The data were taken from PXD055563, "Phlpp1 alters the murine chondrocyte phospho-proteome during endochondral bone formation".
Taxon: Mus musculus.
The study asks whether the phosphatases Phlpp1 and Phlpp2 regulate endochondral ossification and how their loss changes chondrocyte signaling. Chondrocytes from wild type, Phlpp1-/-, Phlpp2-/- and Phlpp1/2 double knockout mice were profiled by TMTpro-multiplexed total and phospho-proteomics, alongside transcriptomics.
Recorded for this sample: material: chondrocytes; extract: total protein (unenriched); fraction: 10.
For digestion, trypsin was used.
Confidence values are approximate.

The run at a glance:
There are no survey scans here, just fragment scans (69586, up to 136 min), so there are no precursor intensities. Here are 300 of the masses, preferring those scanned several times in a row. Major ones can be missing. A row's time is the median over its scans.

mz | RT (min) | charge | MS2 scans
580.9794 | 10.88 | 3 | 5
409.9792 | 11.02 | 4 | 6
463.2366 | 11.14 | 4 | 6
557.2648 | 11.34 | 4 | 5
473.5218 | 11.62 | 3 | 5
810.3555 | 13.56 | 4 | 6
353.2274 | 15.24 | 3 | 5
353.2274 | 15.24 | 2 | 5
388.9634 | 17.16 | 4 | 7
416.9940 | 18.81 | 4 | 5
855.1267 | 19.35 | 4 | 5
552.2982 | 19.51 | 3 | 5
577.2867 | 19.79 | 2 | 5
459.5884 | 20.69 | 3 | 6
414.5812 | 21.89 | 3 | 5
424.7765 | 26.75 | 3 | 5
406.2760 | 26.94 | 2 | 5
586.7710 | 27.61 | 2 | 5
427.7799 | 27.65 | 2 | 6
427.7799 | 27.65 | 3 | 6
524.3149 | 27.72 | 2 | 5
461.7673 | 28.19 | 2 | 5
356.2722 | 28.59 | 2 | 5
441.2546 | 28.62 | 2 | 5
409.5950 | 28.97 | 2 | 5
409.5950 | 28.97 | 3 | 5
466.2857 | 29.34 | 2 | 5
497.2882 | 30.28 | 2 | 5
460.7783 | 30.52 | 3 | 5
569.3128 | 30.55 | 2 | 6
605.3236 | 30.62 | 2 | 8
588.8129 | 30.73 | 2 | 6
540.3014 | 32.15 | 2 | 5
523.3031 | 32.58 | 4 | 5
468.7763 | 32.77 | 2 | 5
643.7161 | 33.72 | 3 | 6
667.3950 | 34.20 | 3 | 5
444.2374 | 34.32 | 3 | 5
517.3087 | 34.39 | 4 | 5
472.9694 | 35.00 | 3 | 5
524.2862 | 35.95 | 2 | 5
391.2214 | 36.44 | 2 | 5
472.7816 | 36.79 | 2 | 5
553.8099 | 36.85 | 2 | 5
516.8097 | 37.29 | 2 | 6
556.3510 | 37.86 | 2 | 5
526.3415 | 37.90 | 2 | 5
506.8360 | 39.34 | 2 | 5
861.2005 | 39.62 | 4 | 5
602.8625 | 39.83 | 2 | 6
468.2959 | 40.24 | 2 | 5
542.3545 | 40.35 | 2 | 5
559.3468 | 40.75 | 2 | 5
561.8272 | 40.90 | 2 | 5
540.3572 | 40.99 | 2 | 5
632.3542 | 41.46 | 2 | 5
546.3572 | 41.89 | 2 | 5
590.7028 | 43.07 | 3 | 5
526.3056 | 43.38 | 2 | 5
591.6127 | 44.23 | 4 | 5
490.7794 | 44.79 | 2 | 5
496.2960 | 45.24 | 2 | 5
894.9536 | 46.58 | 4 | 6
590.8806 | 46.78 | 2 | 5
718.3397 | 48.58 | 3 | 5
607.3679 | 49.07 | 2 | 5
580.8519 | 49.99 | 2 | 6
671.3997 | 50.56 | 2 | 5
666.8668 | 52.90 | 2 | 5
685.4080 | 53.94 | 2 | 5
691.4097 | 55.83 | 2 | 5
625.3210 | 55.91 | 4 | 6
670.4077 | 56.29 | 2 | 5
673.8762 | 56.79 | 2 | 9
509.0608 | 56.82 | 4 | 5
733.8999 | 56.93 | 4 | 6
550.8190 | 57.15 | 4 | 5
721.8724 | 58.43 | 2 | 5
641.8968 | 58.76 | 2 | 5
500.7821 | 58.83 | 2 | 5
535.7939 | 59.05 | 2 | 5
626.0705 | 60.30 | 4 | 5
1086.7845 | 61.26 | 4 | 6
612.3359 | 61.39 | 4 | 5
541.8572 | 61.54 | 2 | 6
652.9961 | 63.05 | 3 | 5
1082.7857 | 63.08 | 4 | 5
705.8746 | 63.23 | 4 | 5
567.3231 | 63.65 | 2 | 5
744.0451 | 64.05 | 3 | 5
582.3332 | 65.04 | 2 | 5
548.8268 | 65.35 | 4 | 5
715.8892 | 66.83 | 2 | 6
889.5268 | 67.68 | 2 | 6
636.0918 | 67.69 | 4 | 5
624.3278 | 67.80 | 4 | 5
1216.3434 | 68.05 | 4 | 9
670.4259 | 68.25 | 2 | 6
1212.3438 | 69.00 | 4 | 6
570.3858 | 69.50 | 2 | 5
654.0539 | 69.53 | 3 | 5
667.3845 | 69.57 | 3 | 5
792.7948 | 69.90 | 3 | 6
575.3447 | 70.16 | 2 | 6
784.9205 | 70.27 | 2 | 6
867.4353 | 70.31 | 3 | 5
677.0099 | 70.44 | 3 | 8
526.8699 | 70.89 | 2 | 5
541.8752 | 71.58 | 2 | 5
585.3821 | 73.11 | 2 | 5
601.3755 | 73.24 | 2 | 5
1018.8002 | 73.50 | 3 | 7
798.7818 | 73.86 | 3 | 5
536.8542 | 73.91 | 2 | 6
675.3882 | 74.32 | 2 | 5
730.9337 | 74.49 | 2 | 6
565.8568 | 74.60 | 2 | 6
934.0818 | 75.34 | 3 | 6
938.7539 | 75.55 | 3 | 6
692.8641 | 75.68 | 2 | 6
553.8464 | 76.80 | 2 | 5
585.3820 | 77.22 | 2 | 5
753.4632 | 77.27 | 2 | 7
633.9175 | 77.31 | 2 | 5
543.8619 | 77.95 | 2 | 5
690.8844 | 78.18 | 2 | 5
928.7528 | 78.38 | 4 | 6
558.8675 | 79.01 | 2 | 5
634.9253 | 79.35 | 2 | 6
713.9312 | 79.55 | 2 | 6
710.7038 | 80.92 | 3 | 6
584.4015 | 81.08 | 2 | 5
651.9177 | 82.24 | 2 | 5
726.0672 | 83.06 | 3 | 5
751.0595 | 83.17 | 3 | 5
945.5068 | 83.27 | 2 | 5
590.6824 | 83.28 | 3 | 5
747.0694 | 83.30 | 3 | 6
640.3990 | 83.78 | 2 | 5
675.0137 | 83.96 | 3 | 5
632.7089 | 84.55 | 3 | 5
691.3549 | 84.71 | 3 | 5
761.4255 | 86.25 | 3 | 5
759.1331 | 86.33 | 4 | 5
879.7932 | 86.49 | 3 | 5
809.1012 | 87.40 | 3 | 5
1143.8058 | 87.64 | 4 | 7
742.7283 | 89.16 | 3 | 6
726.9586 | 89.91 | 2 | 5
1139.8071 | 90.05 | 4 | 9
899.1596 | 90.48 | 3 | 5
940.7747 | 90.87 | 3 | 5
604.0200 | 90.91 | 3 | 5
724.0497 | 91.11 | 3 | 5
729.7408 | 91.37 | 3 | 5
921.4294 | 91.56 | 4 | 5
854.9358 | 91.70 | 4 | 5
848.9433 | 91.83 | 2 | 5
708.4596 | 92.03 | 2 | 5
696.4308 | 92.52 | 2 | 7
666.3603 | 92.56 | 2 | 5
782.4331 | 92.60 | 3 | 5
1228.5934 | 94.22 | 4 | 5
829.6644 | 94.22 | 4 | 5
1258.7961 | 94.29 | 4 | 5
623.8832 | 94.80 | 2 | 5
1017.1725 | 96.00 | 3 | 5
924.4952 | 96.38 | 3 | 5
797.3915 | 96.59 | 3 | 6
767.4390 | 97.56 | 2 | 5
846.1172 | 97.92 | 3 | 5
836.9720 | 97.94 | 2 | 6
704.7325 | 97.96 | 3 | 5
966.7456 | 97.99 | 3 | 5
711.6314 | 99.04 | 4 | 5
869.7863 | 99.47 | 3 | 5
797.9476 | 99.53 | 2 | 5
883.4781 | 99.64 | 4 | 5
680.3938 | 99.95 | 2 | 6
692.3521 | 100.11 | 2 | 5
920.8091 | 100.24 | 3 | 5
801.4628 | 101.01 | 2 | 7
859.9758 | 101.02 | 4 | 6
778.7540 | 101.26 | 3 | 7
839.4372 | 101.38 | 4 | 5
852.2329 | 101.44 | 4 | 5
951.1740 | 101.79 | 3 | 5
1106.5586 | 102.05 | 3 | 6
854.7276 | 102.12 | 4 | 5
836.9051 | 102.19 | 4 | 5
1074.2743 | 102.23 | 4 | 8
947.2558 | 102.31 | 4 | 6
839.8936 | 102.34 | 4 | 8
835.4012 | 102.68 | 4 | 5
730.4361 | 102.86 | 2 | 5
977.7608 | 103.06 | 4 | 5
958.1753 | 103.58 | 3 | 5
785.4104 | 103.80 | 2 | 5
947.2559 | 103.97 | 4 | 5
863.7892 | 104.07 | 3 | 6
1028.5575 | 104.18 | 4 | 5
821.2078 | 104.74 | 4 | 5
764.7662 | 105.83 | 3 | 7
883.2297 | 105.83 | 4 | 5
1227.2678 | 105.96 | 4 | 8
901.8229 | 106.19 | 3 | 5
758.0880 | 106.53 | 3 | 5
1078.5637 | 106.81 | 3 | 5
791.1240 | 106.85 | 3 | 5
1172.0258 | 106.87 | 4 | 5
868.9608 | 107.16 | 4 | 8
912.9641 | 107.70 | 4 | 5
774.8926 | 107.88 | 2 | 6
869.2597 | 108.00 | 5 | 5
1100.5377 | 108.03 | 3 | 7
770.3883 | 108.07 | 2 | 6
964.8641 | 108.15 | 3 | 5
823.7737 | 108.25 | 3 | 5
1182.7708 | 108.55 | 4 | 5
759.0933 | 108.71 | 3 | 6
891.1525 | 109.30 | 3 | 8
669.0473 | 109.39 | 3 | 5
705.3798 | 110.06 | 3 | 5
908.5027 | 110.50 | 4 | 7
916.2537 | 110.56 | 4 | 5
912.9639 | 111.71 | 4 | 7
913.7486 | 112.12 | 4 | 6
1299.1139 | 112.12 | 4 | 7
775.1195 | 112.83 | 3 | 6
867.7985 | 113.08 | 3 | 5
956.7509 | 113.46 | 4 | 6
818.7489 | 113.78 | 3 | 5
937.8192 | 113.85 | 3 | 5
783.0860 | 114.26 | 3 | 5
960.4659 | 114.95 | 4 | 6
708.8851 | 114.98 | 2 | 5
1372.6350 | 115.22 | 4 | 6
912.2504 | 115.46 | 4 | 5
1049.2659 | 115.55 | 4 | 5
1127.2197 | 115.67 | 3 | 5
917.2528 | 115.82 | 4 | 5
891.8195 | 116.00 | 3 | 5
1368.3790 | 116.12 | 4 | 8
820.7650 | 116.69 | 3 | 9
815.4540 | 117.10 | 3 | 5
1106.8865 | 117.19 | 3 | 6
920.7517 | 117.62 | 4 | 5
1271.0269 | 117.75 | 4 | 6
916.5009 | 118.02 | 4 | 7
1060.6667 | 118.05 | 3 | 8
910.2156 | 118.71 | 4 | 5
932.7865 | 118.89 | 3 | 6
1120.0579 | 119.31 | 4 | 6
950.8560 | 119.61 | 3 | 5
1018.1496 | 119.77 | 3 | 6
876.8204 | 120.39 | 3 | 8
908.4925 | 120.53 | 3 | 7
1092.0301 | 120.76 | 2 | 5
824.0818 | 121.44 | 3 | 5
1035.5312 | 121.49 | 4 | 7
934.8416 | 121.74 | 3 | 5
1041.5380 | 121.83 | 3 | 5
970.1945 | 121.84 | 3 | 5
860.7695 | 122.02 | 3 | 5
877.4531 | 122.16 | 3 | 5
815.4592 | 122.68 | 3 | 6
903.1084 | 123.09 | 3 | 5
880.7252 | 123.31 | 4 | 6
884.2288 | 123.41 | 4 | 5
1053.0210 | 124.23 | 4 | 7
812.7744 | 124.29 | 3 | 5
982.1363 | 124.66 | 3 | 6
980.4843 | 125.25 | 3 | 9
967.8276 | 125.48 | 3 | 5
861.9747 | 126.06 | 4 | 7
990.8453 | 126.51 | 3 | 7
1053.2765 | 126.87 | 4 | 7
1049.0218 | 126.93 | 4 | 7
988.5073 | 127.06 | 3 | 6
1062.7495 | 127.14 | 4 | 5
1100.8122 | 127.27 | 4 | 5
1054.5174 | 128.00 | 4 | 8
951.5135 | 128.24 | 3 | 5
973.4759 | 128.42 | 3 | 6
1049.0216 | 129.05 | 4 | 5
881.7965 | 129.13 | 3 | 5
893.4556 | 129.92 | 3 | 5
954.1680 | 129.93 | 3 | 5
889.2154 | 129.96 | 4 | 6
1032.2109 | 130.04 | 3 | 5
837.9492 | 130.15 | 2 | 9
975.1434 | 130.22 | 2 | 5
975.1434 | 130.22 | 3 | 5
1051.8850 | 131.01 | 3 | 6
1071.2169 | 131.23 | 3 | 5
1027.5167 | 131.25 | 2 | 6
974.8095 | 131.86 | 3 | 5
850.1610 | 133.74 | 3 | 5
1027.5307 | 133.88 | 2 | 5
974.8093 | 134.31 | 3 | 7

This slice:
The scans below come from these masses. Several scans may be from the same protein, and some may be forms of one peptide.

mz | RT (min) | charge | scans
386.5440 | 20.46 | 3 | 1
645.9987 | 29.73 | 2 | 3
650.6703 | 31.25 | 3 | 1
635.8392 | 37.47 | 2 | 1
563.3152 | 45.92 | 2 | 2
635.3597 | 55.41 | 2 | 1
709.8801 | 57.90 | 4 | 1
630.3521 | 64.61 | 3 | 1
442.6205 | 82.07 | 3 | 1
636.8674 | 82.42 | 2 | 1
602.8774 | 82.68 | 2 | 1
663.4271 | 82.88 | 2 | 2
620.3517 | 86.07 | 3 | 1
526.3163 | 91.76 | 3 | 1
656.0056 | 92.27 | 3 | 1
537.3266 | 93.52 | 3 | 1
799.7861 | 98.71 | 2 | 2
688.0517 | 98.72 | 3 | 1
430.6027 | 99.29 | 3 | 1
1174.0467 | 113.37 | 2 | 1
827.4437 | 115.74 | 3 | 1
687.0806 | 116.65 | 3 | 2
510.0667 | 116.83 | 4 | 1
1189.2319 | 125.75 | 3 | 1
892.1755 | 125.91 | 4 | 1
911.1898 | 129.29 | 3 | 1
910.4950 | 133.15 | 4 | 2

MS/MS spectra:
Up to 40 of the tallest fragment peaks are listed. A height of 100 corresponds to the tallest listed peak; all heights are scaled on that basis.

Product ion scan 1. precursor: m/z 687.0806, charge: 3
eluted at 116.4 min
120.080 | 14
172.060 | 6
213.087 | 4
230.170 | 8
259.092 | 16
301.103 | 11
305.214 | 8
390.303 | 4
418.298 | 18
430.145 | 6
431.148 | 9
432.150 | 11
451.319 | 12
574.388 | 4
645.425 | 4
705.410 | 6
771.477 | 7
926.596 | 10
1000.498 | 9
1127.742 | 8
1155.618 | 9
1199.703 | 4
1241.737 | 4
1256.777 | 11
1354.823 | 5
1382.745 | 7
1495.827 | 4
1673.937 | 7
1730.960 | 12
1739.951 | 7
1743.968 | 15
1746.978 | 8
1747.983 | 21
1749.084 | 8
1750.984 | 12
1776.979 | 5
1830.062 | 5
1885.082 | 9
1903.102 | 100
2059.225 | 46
Fragment matches: 2059.225 = precursor, 451.319 = y(1), 1155.618 = b(8), 305.214 = cleaved tag, 1382.745 = b(10), 705.410 = b(4), 1354.823 = y(9), 1241.737 = y(8), 1495.827 = b(11)
Proposed sequence: (tmtpro)-GTIEILSDVQLIK(tmtpro) and a sodium ion in place of a proton (+21.982 Da), position not fixed by the fragments
Posterior probability: 40%
Close rivals: none close
Source protein: Large ribosomal subunit protein uL10 (Rplp0, P14869), if the peptide is right

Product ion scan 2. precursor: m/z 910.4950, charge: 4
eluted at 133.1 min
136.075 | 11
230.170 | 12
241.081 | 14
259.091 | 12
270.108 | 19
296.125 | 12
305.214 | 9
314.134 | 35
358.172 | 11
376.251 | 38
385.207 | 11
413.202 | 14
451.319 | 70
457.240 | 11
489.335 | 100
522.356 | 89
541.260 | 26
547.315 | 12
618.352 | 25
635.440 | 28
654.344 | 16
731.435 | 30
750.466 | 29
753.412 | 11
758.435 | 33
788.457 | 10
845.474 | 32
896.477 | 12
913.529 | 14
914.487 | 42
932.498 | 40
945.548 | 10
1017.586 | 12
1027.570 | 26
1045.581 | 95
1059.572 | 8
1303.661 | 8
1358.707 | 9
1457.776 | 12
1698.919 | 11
Fragment matches: 489.335 = b(2), 1045.581 = b(8), 522.356 = y(2), 451.319 = y(1), 914.487 = b(7)-H2O, 932.498 = b(7), 376.251 = b(1), 314.134 = internal-PTD, 758.435 = b(5), 845.474 = b(6), 750.466 = y(4), 635.440 = y(3), 541.260 = internal-PTDVQ, 1027.570 = y(15)^2, 270.108 = internal-PGD, 654.344 = internal-PTDVQL, 413.202 = internal-PTDV, 913.529 = y(5), 296.125 = internal-PTD-H2O, 1457.776 = b(12), 1017.586 = a(8), 385.207 = internal-SSLP, 136.075 = imm. Y, 358.172 = internal-TQQ, 457.240 = internal-VTQQ, 1698.919 = b(14), 305.214 = cleaved tag, 1358.707 = b(11)
Proposed sequence: (tmtpro)-ALPGDSSLPTDVQLVTQQVIQC(cam)AYDIAK(tmtpro)
Posterior probability: 99%
Close rivals: none close
Source protein: ARF GTPase-activating protein GIT2 (Git2, Q9JLQ2)

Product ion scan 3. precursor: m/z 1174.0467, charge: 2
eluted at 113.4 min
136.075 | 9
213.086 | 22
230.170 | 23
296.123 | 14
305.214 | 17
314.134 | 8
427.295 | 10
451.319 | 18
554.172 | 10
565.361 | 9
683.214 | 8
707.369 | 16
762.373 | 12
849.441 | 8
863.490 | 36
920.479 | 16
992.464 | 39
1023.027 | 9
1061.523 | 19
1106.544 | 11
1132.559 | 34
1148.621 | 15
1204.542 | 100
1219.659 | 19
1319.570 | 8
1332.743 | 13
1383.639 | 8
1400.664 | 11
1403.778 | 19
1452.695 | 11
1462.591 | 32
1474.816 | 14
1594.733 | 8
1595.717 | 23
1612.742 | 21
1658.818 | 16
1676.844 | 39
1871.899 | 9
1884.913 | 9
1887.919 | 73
Fragment matches: no assignments
Proposed sequence: no reliable match

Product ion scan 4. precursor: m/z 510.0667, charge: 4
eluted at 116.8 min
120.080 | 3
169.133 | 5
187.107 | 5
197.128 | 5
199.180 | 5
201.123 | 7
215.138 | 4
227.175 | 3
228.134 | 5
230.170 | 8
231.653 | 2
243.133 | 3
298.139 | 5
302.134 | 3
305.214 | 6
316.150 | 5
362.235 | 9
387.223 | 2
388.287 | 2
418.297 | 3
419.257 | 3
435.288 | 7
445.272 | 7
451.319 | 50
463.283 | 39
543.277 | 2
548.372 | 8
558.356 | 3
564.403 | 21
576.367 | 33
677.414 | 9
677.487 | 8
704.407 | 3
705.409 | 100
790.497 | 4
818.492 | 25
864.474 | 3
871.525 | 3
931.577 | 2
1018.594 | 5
Fragment matches: 705.409 = b(4), 451.319 = y(1), 463.283 = b(2), 576.367 = b(3), 818.492 = b(5), 564.403 = y(2), 677.414 = a(4), 362.235 = b(1), 677.487 = y(3), 548.372 = a(3), 201.123 = internal-LS, 445.272 = b(2)-H2O, 435.288 = a(2), 305.214 = cleaved tag, 228.134 = internal-VQ, 197.128 = internal-TI-H2O, 199.180 = internal-IL-CO, 316.150 = internal-LSD, 298.139 = internal-LSD-H2O, 215.138 = internal-TI, 790.497 = a(5), 558.356 = b(3)-H2O, 302.134 = internal-SDV, 227.175 = internal-IL, 243.133 = internal-IE, 931.577 = b(6)
Proposed sequence: (tmtpro)-GTIEILSDVQLIK(tmtpro)
Posterior probability: 99%
Close rivals: none close
Source protein: Large ribosomal subunit protein uL10 (Rplp0, P14869)

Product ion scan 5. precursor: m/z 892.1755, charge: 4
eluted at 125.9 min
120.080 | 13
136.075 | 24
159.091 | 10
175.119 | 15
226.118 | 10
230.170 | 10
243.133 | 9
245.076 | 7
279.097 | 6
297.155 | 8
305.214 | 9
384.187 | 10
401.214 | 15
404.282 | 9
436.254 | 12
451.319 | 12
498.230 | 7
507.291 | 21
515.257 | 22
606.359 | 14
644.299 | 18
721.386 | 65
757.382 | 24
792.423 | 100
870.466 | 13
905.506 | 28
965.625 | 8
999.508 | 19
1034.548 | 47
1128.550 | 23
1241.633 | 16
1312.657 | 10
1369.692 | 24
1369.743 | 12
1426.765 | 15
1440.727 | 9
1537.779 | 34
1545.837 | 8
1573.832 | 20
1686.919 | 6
Fragment matches: 792.423 = b(5), 721.386 = b(4), 1034.548 = b(7), 1537.779 = y(14), 905.506 = b(6), 1369.692 = y(12), 757.382 = y(6), 136.075 = imm. Y, 1128.550 = y(9), 515.257 = y(4), 507.291 = b(2), 999.508 = y(8), 644.299 = y(5), 1241.633 = y(10), 401.214 = y(3), 175.119 = y(1), 606.359 = b(3), 870.466 = y(7), 436.254 = b(1), 384.187 = y(3)-NH3, 226.118 = internal-PAG, 305.214 = cleaved tag, 1440.727 = y(13), 243.133 = internal-LE, 297.155 = internal-PAGA, 245.076 = internal-DE, 498.230 = y(4)-NH3, 279.097 = internal-YD
Proposed sequence: (tmtpro)-MAVDALEYDESAEDANPAGALEEILENPER
Posterior probability: 99%
Close rivals: none close
Source protein: Transcription elongation factor SPT6 (Supt6h, Q62383)

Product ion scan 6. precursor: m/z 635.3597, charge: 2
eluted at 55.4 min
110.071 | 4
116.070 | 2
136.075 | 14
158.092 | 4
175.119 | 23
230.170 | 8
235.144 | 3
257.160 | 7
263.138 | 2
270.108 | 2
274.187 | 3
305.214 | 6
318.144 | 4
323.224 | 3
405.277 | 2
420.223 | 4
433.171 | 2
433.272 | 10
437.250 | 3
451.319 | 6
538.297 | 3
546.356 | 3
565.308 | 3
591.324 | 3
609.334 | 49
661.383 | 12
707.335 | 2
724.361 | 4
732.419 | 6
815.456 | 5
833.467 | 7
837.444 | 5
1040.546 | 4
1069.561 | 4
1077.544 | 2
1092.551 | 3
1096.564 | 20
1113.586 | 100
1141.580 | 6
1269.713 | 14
Fragment matches: 609.334 = y(5), 175.119 = y(1), 1269.713 = precursor, 136.075 = imm. Y, 661.383 = b(3), 433.272 = b(1), 833.467 = b(5), 257.160 = y(2)-NH3, 732.419 = b(4), 305.214 = cleaved tag, 815.456 = b(5)-H2O, 837.444 = y(7), 420.223 = y(3)-NH3, 158.092 = y(1)-NH3, 724.361 = y(6), 546.356 = b(2), 274.187 = y(2), 437.250 = y(3), 591.324 = y(5)-H2O, 235.144 = internal-YV-CO, 538.297 = y(4), 263.138 = internal-YV, 405.277 = a(1), 707.335 = y(6)-NH3
Proposed sequence: (tmtpro)-QIDATYVR
Posterior probability: 99%
Close rivals: none close
Source protein: Protein phosphatase 1 regulatory subunit 7 (Ppp1r7, Q3UM45)

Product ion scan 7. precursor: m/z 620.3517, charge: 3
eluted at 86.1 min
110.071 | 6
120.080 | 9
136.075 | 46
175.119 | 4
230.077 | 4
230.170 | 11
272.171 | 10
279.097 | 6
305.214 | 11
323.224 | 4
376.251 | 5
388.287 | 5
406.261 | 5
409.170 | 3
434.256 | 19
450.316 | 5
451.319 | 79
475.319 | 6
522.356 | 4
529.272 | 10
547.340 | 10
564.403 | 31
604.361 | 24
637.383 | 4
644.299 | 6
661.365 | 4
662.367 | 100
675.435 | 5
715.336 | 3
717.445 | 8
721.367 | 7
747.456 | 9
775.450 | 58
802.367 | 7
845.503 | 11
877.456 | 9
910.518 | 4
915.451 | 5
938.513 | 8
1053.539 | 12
Fragment matches: 662.367 = b(3), 451.319 = y(1), 775.450 = b(4), 136.075 = imm. Y, 564.403 = y(2), 434.256 = b(1), 1053.539 = b(6), 305.214 = cleaved tag, 547.340 = b(2), 747.456 = a(4), 938.513 = b(5), 279.097 = internal-YD, 406.261 = a(1), 675.435 = y(3)-NH3, 230.077 = internal-DN, 910.518 = a(5)
Proposed sequence: (tmtpro)-ELDLYDNQIK(tmtpro)
Posterior probability: 99%
Close rivals: none close
Source protein: Protein phosphatase 1 regulatory subunit 7 (Ppp1r7, Q3UM45)

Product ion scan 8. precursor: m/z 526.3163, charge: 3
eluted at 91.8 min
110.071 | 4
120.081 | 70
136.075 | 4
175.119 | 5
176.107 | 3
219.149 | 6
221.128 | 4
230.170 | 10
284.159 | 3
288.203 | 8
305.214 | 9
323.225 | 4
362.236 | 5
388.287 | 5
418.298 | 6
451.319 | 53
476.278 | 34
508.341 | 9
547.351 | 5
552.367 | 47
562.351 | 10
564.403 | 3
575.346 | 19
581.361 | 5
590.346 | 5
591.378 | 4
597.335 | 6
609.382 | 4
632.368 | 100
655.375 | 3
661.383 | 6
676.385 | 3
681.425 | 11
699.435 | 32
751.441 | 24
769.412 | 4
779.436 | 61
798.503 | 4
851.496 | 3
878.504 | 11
Fragment matches: 632.368 = b(4), 120.081 = imm. F, 779.436 = b(5), 451.319 = y(1), 552.367 = y(2), 476.278 = b(2), 699.435 = y(3), 751.441 = a(5), 575.346 = b(3), 681.425 = y(3)-H2O, 878.504 = b(6), 305.214 = cleaved tag, 547.351 = a(3), 362.236 = b(1), 798.503 = y(4)
Proposed sequence: (tmtpro)-GNVGFVFTK(tmtpro)
Posterior probability: 99%
Close rivals: none close
Source protein: Large ribosomal subunit protein uL10 (Rplp0, P14869)

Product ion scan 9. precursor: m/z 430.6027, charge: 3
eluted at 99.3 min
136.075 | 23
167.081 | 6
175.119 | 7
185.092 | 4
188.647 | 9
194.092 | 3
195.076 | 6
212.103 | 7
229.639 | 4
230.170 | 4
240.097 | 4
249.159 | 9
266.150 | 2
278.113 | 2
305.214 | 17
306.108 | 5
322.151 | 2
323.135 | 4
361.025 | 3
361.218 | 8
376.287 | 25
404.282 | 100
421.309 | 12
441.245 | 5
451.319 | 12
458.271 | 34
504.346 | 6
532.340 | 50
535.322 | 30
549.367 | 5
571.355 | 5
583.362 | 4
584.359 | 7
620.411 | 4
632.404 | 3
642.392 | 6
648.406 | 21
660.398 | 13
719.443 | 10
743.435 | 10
Fragment matches: 404.282 = b(1), 458.271 = y(4), 535.322 = b(2), 376.287 = a(1), 648.406 = b(3), 305.214 = cleaved tag, 719.443 = b(4), 361.218 = y(3), 175.119 = y(1), 167.081 = internal-PS-H2O, 642.392 = y(6), 441.245 = y(4)-NH3, 571.355 = y(5), 185.092 = internal-PS, 229.639 = y(4)^2, 620.411 = a(3)
Proposed sequence: (tmtpro)-VMLALPSVR
Posterior probability: 99%
Close rivals: none close
Source protein: Protein phosphatase 1 regulatory subunit 7 (Ppp1r7, Q3UM45)

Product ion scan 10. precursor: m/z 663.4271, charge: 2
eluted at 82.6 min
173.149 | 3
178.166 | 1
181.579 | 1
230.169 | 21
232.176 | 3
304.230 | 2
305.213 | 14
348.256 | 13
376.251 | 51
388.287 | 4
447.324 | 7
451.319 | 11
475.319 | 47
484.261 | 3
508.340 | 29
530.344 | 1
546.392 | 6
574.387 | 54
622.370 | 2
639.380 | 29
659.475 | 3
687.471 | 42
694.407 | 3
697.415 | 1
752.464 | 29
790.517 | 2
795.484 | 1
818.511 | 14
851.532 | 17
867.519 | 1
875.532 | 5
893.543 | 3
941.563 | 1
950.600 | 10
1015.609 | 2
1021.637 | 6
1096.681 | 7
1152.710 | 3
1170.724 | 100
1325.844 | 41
Fragment matches: 574.387 = b(3), 376.251 = b(1), 475.319 = b(2), 687.471 = b(4), 1325.844 = precursor, 752.464 = y(4), 639.380 = y(3), 508.340 = y(2), 851.532 = y(5), 305.213 = cleaved tag, 818.511 = b(5), 348.256 = a(1), 451.319 = y(1), 950.600 = y(6), 447.324 = a(2), 546.392 = a(3), 875.532 = b(6), 659.475 = a(4), 790.517 = a(5)
Proposed sequence: (tmtpro)-AVVLMGK(tmtpro)
Posterior probability: 99%
Close rivals: none close
Source protein: Large ribosomal subunit protein uL10 (Rplp0, P14869)

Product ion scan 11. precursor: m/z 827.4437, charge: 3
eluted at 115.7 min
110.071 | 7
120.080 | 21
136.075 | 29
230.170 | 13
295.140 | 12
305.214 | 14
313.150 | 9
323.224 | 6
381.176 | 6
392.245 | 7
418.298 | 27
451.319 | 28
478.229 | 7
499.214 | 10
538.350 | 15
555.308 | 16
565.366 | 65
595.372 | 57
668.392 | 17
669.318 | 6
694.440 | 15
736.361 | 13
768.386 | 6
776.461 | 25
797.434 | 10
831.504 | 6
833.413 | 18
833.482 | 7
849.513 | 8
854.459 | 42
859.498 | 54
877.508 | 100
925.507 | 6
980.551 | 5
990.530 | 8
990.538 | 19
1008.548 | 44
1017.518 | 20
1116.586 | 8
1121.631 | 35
Fragment matches: 877.508 = b(5), 565.366 = b(2), 595.372 = y(3), 859.498 = b(5)-H2O, 1008.548 = b(6), 1121.631 = b(7), 451.319 = y(1), 418.298 = b(1), 776.461 = b(4), 120.080 = imm. F, 990.538 = b(6)-H2O, 538.350 = y(2), 694.440 = y(4), 305.214 = cleaved tag, 295.140 = internal-PNT-H2O, 313.150 = internal-PNT, 849.513 = a(5), 925.507 = y(6), 980.551 = a(6)
Proposed sequence: (tmtpro)-LFPNTMLFASEAC(cam)VGSK(tmtpro)
Posterior probability: 99%
Close rivals: none close
Source protein: Lysosomal acid glucosylceramidase (Gba1, P17439)

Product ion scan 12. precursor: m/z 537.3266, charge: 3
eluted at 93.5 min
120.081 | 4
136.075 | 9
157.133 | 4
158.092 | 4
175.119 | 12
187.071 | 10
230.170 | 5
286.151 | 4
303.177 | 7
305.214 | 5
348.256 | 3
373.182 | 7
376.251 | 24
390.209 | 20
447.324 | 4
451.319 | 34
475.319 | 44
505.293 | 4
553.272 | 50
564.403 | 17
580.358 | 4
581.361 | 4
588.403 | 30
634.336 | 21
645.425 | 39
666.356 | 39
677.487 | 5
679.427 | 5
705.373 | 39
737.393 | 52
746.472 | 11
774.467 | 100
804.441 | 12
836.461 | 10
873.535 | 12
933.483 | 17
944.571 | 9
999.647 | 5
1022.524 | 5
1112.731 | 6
Fragment matches: 705.373 = b(4), 451.319 = y(1), 376.251 = b(1), 634.336 = b(3), 933.483 = b(6), 564.403 = y(2), 804.441 = b(5), 305.214 = cleaved tag, 677.487 = y(3), 505.293 = b(2), 348.256 = a(1)
Proposed sequence: (tmtpro)-AEEAVELLK(tmtpro)
Posterior probability: 99%
Close rivals: none close
Source protein: tRNA-specific adenosine deaminase 2 (Adat2, Q6P6J0)
Probably co-isolated: (tmtpro)-AVLGEVALYSGAR/3 at m/z 537.31, with 175.119 = y(1), 303.177 = y(3), 390.209 = y(4), 475.319 = b(2), 553.272 = y(5), 588.403 = b(3), 645.425 = b(4), 666.356 = y(6), 737.393 = y(7), 774.467 = b(5), 836.461 = y(8), 873.535 = b(6), 944.571 = b(7), 1022.524 = y(10)

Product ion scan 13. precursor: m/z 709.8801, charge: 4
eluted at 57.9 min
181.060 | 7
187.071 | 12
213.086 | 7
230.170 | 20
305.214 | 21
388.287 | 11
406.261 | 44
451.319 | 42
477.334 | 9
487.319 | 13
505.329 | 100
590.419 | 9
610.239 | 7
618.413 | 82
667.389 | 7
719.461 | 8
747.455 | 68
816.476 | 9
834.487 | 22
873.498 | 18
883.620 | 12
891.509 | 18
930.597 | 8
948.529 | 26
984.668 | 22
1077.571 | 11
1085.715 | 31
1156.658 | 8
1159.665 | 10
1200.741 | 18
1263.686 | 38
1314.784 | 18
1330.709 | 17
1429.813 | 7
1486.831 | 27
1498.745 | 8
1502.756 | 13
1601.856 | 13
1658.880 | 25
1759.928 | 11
Fragment matches: 505.329 = b(2), 618.413 = b(3), 747.455 = b(4), 406.261 = b(1), 451.319 = y(1), 1085.715 = y(4), 1486.831 = y(8), 948.529 = b(7), 1658.880 = y(10), 834.487 = b(5), 984.668 = y(3), 305.214 = cleaved tag, 1314.784 = y(6), 891.509 = b(6), 873.498 = b(6)-H2O, 1200.741 = y(5), 1601.856 = y(9), 487.319 = b(2)-H2O, 187.071 = internal-GE, 883.620 = y(2), 1077.571 = b(8), 1759.928 = y(11), 477.334 = a(2), 590.419 = a(3), 816.476 = b(5)-H2O, 719.461 = a(4), 1429.813 = y(7)
Proposed sequence: (tmtpro)-TVLESGGETGDGDNDTTK(tmtpro)K(tmtpro)
Posterior probability: 99%
Close rivals: none close
Source protein: H/ACA ribonucleoprotein complex subunit DKC1 (Dkc1, Q9ESX5)

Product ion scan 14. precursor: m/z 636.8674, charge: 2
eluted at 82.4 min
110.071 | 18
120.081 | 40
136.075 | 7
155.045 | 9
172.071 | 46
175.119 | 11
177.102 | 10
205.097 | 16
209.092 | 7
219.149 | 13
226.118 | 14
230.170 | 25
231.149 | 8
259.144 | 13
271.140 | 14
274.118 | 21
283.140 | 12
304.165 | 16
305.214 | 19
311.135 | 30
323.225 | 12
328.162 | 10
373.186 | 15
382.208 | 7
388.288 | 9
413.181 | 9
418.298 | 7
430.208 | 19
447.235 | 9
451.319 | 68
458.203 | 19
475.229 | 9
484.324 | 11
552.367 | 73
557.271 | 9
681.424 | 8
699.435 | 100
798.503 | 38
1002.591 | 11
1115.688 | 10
Compared with scan 8, the neutral mass is about 304.21 Da lighter. The peaks in common include that scan's y(1), y(2), y(3) and y(4). Moved by the same mass: scan 8's b(2) to 172.071, b(3) to 271.140, b(4) to 328.162, b(5) to 475.229.
Fragment matches: 699.435 = y(3), 552.367 = y(2), 451.319 = y(1), 172.071 = b(2), 120.081 = imm. F, 798.503 = y(4), 311.135 = b(4)-NH3, 305.214 = cleaved tag, 458.203 = b(5)-NH3, 304.165 = internal-VGF, 205.097 = internal-GF, 271.140 = b(3), 1002.591 = y(6), 328.162 = b(4), 177.102 = internal-GF-CO, 557.271 = b(6)-NH3, 155.045 = b(2)-NH3, 447.235 = a(5), 475.229 = b(5), 681.424 = y(3)-H2O
Proposed sequence: GNVGFVFTK(tmtpro)
Posterior probability: 99%
Close rivals: none close
Source protein: Large ribosomal subunit protein uL10 (Rplp0, P14869)

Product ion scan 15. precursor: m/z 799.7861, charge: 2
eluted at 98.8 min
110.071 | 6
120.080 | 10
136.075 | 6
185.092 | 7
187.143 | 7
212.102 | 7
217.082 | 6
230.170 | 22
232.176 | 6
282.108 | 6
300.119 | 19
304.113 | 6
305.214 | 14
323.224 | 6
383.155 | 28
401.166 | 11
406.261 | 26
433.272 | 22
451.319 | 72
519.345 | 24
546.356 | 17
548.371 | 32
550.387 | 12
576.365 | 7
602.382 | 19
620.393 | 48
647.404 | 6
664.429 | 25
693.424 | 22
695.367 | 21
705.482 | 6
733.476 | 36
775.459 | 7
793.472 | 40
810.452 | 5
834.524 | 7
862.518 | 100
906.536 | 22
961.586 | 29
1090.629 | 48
Fragment matches: no assignments
Proposed sequence: no confident match

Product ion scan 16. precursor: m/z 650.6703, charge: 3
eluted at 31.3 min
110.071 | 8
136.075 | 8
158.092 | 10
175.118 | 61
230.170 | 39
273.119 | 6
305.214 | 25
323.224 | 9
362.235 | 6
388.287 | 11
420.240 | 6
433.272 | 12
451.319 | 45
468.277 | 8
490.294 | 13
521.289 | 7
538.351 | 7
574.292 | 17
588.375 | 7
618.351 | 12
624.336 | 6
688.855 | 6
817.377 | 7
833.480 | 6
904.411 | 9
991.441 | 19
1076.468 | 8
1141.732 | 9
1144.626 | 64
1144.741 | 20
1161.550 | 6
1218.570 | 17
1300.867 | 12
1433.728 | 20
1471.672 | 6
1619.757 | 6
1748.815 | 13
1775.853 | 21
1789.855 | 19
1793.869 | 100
Fragment matches: 175.118 = y(1), 305.214 = cleaved tag, 1433.728 = b(13), 991.441 = y(10), 574.292 = y(5), 1218.570 = y(13), 158.092 = y(1)-NH3, 904.411 = y(9), 817.377 = y(8), 1161.550 = y(12), 273.119 = y(2)-NH3, 688.855 = b(12)^2, 624.336 = b(11)^2
Proposed sequence: (tmtpro)-EGGR(me2)GGISSGGEGVQDR
Posterior probability: 80%
Close rivals: none close
Source protein: A-kinase anchor protein 8 (Akap8, Q9DBR0), if the peptide is right

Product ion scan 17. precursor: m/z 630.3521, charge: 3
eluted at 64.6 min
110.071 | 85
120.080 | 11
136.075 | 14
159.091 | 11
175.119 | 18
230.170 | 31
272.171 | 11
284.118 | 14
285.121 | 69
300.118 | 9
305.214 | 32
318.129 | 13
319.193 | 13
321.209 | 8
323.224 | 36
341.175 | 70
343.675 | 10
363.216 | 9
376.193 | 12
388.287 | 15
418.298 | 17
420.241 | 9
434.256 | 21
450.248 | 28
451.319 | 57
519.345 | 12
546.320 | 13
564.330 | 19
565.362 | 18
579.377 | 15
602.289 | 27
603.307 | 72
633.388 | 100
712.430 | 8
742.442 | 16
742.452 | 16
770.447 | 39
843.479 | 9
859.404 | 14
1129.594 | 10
Fragment matches: 633.388 = b(3), 110.071 = imm. H, 451.319 = y(1), 770.447 = b(4), 305.214 = cleaved tag, 450.248 = b(5)^2, 418.298 = b(1), 742.452 = a(4), 742.442 = y(3), 579.377 = y(2), 136.075 = imm. Y, 519.345 = b(2), 120.080 = imm. F, 1129.594 = b(7)-H2O
Proposed sequence: (tmtpro)-LTNHEFTYQK(tmtpro)
Posterior probability: 99%
Close rivals: none close
Source protein: Ras GTPase-activating protein 3 (Rasa3, Q60790)

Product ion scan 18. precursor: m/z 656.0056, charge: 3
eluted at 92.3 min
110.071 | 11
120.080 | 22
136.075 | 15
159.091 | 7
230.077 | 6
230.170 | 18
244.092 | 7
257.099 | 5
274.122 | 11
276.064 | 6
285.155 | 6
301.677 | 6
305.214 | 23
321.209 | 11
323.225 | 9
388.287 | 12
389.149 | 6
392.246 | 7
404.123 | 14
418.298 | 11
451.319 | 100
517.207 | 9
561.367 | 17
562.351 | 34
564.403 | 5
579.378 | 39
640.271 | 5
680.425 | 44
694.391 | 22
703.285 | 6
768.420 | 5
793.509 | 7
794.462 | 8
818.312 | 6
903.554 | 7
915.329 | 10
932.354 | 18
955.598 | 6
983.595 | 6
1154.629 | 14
Fragment matches: 451.319 = y(1), 680.425 = y(3), 579.378 = y(2), 562.351 = y(2)-NH3, 305.214 = cleaved tag, 932.354 = b(7), 561.367 = y(2)-H2O, 404.123 = internal-C(cam)DQ, 274.122 = b(2), 915.329 = b(7)-NH3, 517.207 = b(4), 159.091 = imm. W, 793.509 = y(4), 244.092 = internal-DQ, 903.554 = y(6)-H2O, 285.155 = internal-NLG, 230.077 = internal-DN, 703.285 = b(5), 818.312 = b(6), 276.064 = internal-C(cam)D, 389.149 = b(3)
Proposed sequence: IC(cam)DQWDNLGALTQK(tmtpro)
Posterior probability: 99%
Close rivals: none close
Source protein: Alpha-actinin-1 (Actn1, Q7TPR4)

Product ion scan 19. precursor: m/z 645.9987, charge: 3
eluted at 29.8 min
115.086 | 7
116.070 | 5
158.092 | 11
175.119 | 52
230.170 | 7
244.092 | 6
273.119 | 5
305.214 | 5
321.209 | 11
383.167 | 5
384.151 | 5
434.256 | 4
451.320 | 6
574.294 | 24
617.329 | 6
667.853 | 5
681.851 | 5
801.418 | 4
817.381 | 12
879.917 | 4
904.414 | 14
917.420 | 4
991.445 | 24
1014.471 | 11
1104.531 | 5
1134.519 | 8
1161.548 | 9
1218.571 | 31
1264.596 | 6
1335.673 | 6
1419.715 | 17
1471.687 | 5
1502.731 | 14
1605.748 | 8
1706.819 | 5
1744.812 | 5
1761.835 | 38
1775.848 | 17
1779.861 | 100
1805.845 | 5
Fragment matches: 175.119 = y(1), 1218.571 = y(13), 574.294 = y(5), 991.445 = y(10), 1419.715 = b(13), 904.414 = y(9), 1502.731 = y(16), 817.381 = y(8), 158.092 = y(1)-NH3, 1161.548 = y(12), 617.329 = b(11)^2, 244.092 = internal-QD, 1104.531 = y(11), 305.214 = cleaved tag, 273.119 = y(2)-NH3, 681.851 = b(12)^2, 434.256 = b(1)
Proposed sequence: (tmtpro)-EGGR(me)GGISSGGEGVQDR
Posterior probability: 85%
Close rivals: none close
Source protein: A-kinase anchor protein 8 (Akap8, Q9DBR0)

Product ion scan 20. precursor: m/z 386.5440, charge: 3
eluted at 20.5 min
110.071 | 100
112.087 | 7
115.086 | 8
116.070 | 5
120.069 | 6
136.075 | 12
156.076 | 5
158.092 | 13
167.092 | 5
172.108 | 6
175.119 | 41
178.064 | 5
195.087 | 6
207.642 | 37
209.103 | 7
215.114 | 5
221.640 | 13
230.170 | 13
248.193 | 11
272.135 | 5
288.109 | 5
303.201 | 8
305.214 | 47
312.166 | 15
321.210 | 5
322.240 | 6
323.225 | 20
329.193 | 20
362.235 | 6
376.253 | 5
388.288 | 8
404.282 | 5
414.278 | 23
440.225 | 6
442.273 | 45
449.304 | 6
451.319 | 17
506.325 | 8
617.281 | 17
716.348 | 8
Fragment matches: 110.071 = imm. H, 305.214 = cleaved tag, 442.273 = b(1), 175.119 = y(1), 414.278 = a(1), 329.193 = y(3), 617.281 = y(5), 312.166 = y(3)-NH3, 158.092 = y(1)-NH3, 221.640 = b(1)^2, 716.348 = y(6), 112.087 = imm. R-NH3, 440.225 = y(4)-NH3, 215.114 = y(2)-NH3
Proposed sequence: (tmtpro)-HVC(cam)QPGR
Posterior probability: 98%
Close rivals: none close
Source protein: Zinc finger MIZ domain-containing protein 1 (Zmiz1, Q6P1E1) (or a close relative)

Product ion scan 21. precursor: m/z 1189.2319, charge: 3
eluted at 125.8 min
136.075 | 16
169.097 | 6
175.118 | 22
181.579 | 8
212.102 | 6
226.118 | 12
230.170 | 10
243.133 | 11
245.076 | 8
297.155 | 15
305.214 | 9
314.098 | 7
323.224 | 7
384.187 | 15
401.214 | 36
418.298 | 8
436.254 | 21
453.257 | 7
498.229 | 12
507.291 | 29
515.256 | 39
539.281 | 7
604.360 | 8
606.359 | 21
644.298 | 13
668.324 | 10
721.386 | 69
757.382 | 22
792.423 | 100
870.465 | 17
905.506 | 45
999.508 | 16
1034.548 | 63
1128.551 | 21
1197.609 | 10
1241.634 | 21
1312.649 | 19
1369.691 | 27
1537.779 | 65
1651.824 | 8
The same neutral mass as scan 5, in a different charge state and at about the same time. The peaks in common include scan 5's y(5), y(6), y(7), y(8), y(9), y(10), y(12) and y(14).
Fragment matches: 792.423 = b(5), 721.386 = b(4), 1537.779 = y(14), 1034.548 = b(7), 905.506 = b(6), 515.256 = y(4), 401.214 = y(3), 507.291 = b(2), 1369.691 = y(12), 757.382 = y(6), 175.118 = y(1), 436.254 = b(1), 1128.551 = y(9), 606.359 = b(3), 1241.634 = y(10), 1312.649 = b(9), 870.465 = y(7), 136.075 = imm. Y, 999.508 = y(8), 384.187 = y(3)-NH3, 297.155 = internal-PAGA, 644.298 = y(5), 226.118 = internal-PAG, 498.229 = y(4)-NH3, 243.133 = internal-LE, 1197.609 = b(8), 305.214 = cleaved tag, 245.076 = internal-DE, 1651.824 = y(15), 539.281 = internal-PAGALE, 212.102 = internal-NP, 169.097 = internal-PA
Proposed sequence: (tmtpro)-MAVDALEYDESAEDANPAGALEEILENPER
Posterior probability: 99%
Close rivals: none close
Source protein: Transcription elongation factor SPT6 (Supt6h, Q62383)

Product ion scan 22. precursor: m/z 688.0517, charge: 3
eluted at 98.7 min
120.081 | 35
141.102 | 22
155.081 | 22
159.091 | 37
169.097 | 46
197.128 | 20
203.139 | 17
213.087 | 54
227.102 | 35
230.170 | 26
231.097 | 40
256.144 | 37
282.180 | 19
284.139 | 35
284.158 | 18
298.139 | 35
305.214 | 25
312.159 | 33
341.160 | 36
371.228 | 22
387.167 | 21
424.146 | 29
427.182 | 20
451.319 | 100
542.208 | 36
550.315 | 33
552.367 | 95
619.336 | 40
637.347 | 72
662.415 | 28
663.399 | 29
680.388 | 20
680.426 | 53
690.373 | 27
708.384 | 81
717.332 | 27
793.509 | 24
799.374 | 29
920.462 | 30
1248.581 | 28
Fragment matches: 451.319 = y(1), 552.367 = y(2), 680.426 = y(3), 159.091 = imm. W, 341.160 = internal-GPW, 120.081 = imm. F, 663.399 = y(3)-NH3, 799.374 = b(8)-NH3, 662.415 = y(3)-H2O, 717.332 = b(7), 305.214 = cleaved tag, 793.509 = y(4), 387.167 = b(4)-NH3
Proposed sequence: QFGAQANVIGPWIQTK(tmtpro)
Posterior probability: 90%
Close rivals: none close
Source protein: Alpha-actinin-1 (Actn1, Q7TPR4)

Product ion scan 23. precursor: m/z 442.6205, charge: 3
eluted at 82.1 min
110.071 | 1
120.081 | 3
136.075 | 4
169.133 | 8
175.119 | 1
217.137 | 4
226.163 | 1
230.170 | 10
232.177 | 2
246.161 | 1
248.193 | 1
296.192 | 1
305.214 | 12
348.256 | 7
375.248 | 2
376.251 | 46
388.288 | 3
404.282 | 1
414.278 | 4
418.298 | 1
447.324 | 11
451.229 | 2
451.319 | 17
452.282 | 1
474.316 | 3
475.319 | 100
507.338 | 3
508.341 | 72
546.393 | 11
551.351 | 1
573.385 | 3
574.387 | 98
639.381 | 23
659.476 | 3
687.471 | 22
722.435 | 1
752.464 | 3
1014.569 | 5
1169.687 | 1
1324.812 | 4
Same neutral mass as scan 10, in a different charge state. Shared peaks include that scan's b(1), b(2), b(3), b(4), y(1), y(2), y(3) and y(4).
Fragment matches: 475.319 = b(2), 574.387 = b(3), 508.341 = y(2), 376.251 = b(1), 639.381 = y(3), 687.471 = b(4), 451.319 = y(1), 305.214 = cleaved tag, 447.324 = a(2), 546.393 = a(3), 348.256 = a(1), 659.476 = a(4), 752.464 = y(4), 246.161 = y(2)-NH3^2, 226.163 = y(1)^2
Proposed sequence: (tmtpro)-AVVLMGK(tmtpro)
Posterior probability: 99%
Close rivals: none close
Source protein: Large ribosomal subunit protein uL10 (Rplp0, P14869)

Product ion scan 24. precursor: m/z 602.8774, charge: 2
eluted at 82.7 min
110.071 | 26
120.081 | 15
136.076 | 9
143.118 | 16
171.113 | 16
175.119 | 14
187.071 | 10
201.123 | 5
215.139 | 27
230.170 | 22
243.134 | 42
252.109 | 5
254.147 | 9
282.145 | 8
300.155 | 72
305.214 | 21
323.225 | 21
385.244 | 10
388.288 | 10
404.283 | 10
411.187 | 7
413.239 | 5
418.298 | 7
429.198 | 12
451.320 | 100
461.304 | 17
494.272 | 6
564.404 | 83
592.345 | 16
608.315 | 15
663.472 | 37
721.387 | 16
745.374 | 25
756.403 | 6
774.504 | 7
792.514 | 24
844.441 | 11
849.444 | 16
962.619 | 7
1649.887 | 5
Fragment matches: 451.320 = y(1), 564.404 = y(2), 300.155 = b(3), 243.134 = b(2), 663.472 = y(3), 215.139 = a(2), 792.514 = y(4), 305.214 = cleaved tag, 143.118 = internal-GL-CO, 171.113 = internal-GL, 429.198 = internal-EGLE, 187.071 = internal-EG, 385.244 = a(4), 282.145 = b(3)-H2O, 962.619 = y(6), 774.504 = y(4)-H2O, 413.239 = b(4)
Proposed sequence: IEGLEVLK(tmtpro)
Posterior probability: 99%
Close rivals: none close
Source protein: Protein phosphatase 1 regulatory subunit 7 (Ppp1r7, Q3UM45)

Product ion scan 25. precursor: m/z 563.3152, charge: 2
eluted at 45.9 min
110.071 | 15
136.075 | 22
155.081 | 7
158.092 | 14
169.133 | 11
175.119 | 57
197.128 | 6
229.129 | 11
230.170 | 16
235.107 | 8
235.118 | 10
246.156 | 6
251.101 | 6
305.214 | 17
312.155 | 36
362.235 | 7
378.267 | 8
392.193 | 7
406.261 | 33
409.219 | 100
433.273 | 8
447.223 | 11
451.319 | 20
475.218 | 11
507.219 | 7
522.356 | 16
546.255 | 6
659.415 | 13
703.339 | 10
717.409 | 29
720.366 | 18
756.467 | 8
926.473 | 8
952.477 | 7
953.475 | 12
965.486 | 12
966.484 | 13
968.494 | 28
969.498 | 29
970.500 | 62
Fragment matches: 409.219 = y(3), 175.119 = y(1), 312.155 = internal-PVD, 406.261 = b(1), 717.409 = b(4), 136.075 = imm. Y, 720.366 = y(6), 305.214 = cleaved tag, 158.092 = y(1)-NH3, 229.129 = y(2)-NH3, 169.133 = internal-PV-CO, 475.218 = internal-PVDY, 703.339 = y(6)-NH3, 378.267 = a(1), 235.107 = internal-YA, 507.219 = y(4)-NH3, 392.193 = y(3)-NH3, 546.255 = internal-PVDYA, 197.128 = internal-PV, 246.156 = y(2)
Proposed sequence: (tmtpro)-TPVDYAR
Posterior probability: 99%
Close rivals: none close
Source protein: ARF GTPase-activating protein GIT2 (Git2, Q9JLQ2)

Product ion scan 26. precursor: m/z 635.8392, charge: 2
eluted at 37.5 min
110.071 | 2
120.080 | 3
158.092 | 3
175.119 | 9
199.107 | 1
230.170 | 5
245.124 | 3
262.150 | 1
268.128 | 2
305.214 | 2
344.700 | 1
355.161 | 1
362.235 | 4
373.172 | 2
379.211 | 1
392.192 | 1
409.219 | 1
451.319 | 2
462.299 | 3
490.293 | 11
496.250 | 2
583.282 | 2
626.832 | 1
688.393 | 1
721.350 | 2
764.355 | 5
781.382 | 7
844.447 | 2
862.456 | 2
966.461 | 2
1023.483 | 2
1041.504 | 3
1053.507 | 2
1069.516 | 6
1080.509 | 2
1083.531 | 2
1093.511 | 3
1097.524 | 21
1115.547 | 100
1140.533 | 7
Fragment matches: 490.293 = b(2), 175.119 = y(1), 781.382 = y(7), 764.355 = y(7)-NH3, 362.235 = b(1), 120.080 = imm. F, 462.299 = a(2), 245.124 = y(2)-NH3, 158.092 = y(1)-NH3, 305.214 = cleaved tag, 496.250 = y(4), 373.172 = internal-PTSS, 583.282 = y(5), 844.447 = b(6)-H2O, 862.456 = b(6), 688.393 = b(4), 262.150 = y(2), 392.192 = y(3)-NH3, 409.219 = y(3), 626.832 = precursor-H2O^2
Proposed sequence: (tmtpro)-GQPTSSFSR
Posterior probability: 99%
Close rivals: none close
Source protein: Transcription elongation factor SPT6 (Supt6h, Q62383)

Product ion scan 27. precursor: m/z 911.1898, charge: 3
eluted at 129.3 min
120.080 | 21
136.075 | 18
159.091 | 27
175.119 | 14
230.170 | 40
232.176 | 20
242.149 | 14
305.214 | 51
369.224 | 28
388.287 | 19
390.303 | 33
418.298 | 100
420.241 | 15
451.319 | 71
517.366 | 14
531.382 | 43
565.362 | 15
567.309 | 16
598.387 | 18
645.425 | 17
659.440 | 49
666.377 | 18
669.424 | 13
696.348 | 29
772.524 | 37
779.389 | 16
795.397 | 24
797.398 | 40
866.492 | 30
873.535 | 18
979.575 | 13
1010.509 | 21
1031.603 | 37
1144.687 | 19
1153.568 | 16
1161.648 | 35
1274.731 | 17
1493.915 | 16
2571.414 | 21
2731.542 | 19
Fragment matches: 418.298 = b(1), 451.319 = y(1), 305.214 = cleaved tag, 659.440 = b(3), 531.382 = b(2), 772.524 = b(4), 1161.648 = b(7), 390.303 = a(1), 2731.542 = precursor, 1274.731 = b(8), 565.362 = y(2)
Proposed sequence: (tmtpro)-LIQLMEEIMAEK(tmtpro)ENK(tmtpro)
Posterior probability: 99%
Close rivals: none close
Source protein: Probable ATP-dependent RNA helicase DDX17 (Ddx17, Q501J6)

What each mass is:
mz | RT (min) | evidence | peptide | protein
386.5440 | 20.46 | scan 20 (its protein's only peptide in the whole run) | (tmtpro)-HVC(cam)QPGR | Zmiz1 (or a close relative) (rests on one peptide)
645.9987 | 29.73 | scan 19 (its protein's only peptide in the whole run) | (tmtpro)-EGGR(me)GGISSGGEGVQDR | Akap8 (rests on one peptide)
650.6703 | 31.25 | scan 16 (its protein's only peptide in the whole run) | (tmtpro)-EGGR(me2)GGISSGGEGVQDR (uncertain) | Akap8, if the peptide is right (rests on one peptide)
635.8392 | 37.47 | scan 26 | (tmtpro)-GQPTSSFSR | Supt6h
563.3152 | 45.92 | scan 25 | (tmtpro)-TPVDYAR | Git2
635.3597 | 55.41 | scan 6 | (tmtpro)-QIDATYVR | Ppp1r7
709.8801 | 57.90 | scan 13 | (tmtpro)-TVLESGGETGDGDNDTTK(tmtpro)K(tmtpro) | Dkc1
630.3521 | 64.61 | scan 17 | (tmtpro)-LTNHEFTYQK(tmtpro) | Rasa3
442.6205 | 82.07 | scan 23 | (tmtpro)-AVVLMGK(tmtpro) | Rplp0
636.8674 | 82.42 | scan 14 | GNVGFVFTK(tmtpro) | Rplp0
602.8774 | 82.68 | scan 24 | IEGLEVLK(tmtpro) | Ppp1r7
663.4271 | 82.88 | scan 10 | (tmtpro)-AVVLMGK(tmtpro) | Rplp0
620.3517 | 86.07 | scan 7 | (tmtpro)-ELDLYDNQIK(tmtpro) | Ppp1r7
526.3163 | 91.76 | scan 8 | (tmtpro)-GNVGFVFTK(tmtpro) | Rplp0
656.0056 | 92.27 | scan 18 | IC(cam)DQWDNLGALTQK(tmtpro) | Actn1
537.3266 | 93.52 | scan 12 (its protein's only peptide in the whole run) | (tmtpro)-AEEAVELLK(tmtpro) | Adat2 (rests on one peptide)
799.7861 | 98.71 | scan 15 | unlabelled | -
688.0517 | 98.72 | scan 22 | QFGAQANVIGPWIQTK(tmtpro) | Actn1
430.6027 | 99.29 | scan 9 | (tmtpro)-VMLALPSVR | Ppp1r7
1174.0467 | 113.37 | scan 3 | unlabelled | -
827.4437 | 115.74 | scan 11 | (tmtpro)-LFPNTMLFASEAC(cam)VGSK(tmtpro) | Gba1
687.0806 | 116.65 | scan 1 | (tmtpro)-GTIEILSDVQLIK(tmtpro) + a sodium ion in place of a proton (+21.982 Da) (site open) (only a guess) | Rplp0, if the peptide is right
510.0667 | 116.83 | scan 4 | (tmtpro)-GTIEILSDVQLIK(tmtpro) | Rplp0
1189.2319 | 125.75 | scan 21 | (tmtpro)-MAVDALEYDESAEDANPAGALEEILENPER | Supt6h
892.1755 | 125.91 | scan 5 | (tmtpro)-MAVDALEYDESAEDANPAGALEEILENPER | Supt6h
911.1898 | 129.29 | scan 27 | (tmtpro)-LIQLMEEIMAEK(tmtpro)ENK(tmtpro) | Ddx17
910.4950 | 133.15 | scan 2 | (tmtpro)-ALPGDSSLPTDVQLVTQQVIQC(cam)AYDIAK(tmtpro) | Git2

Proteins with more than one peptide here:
- Scans 2 and 25: 2 peptides of ARF GTPase-activating protein GIT2 (Git2, Q9JLQ2). These scans cover residues 202-208 and 666-693 of its 708 residues.
- Scans 4, 8, 10, 14 and 23: 3 peptides of Large ribosomal subunit protein uL10 (Rplp0, P14869). These scans cover residues 51-57, 84-92 and 150-162 of its 317 residues. Scan 1 may belong here too.
- Scans 5, 21 and 26: 2 peptides of Transcription elongation factor SPT6 (Supt6h, Q62383). These scans cover residues 342-350 and 1069-1098 of its 1726 residues.
- Scans 6, 7, 9 and 24: 4 peptides of Protein phosphatase 1 regulatory subunit 7 (Ppp1r7, Q3UM45). These scans cover residues 92-99, 125-134 and 344-360 of its 361 residues.
- Scans 18 and 22: 2 peptides of Alpha-actinin-1 (Actn1, Q7TPR4). These scans cover residues 479-492 and 634-649 of its 892 residues.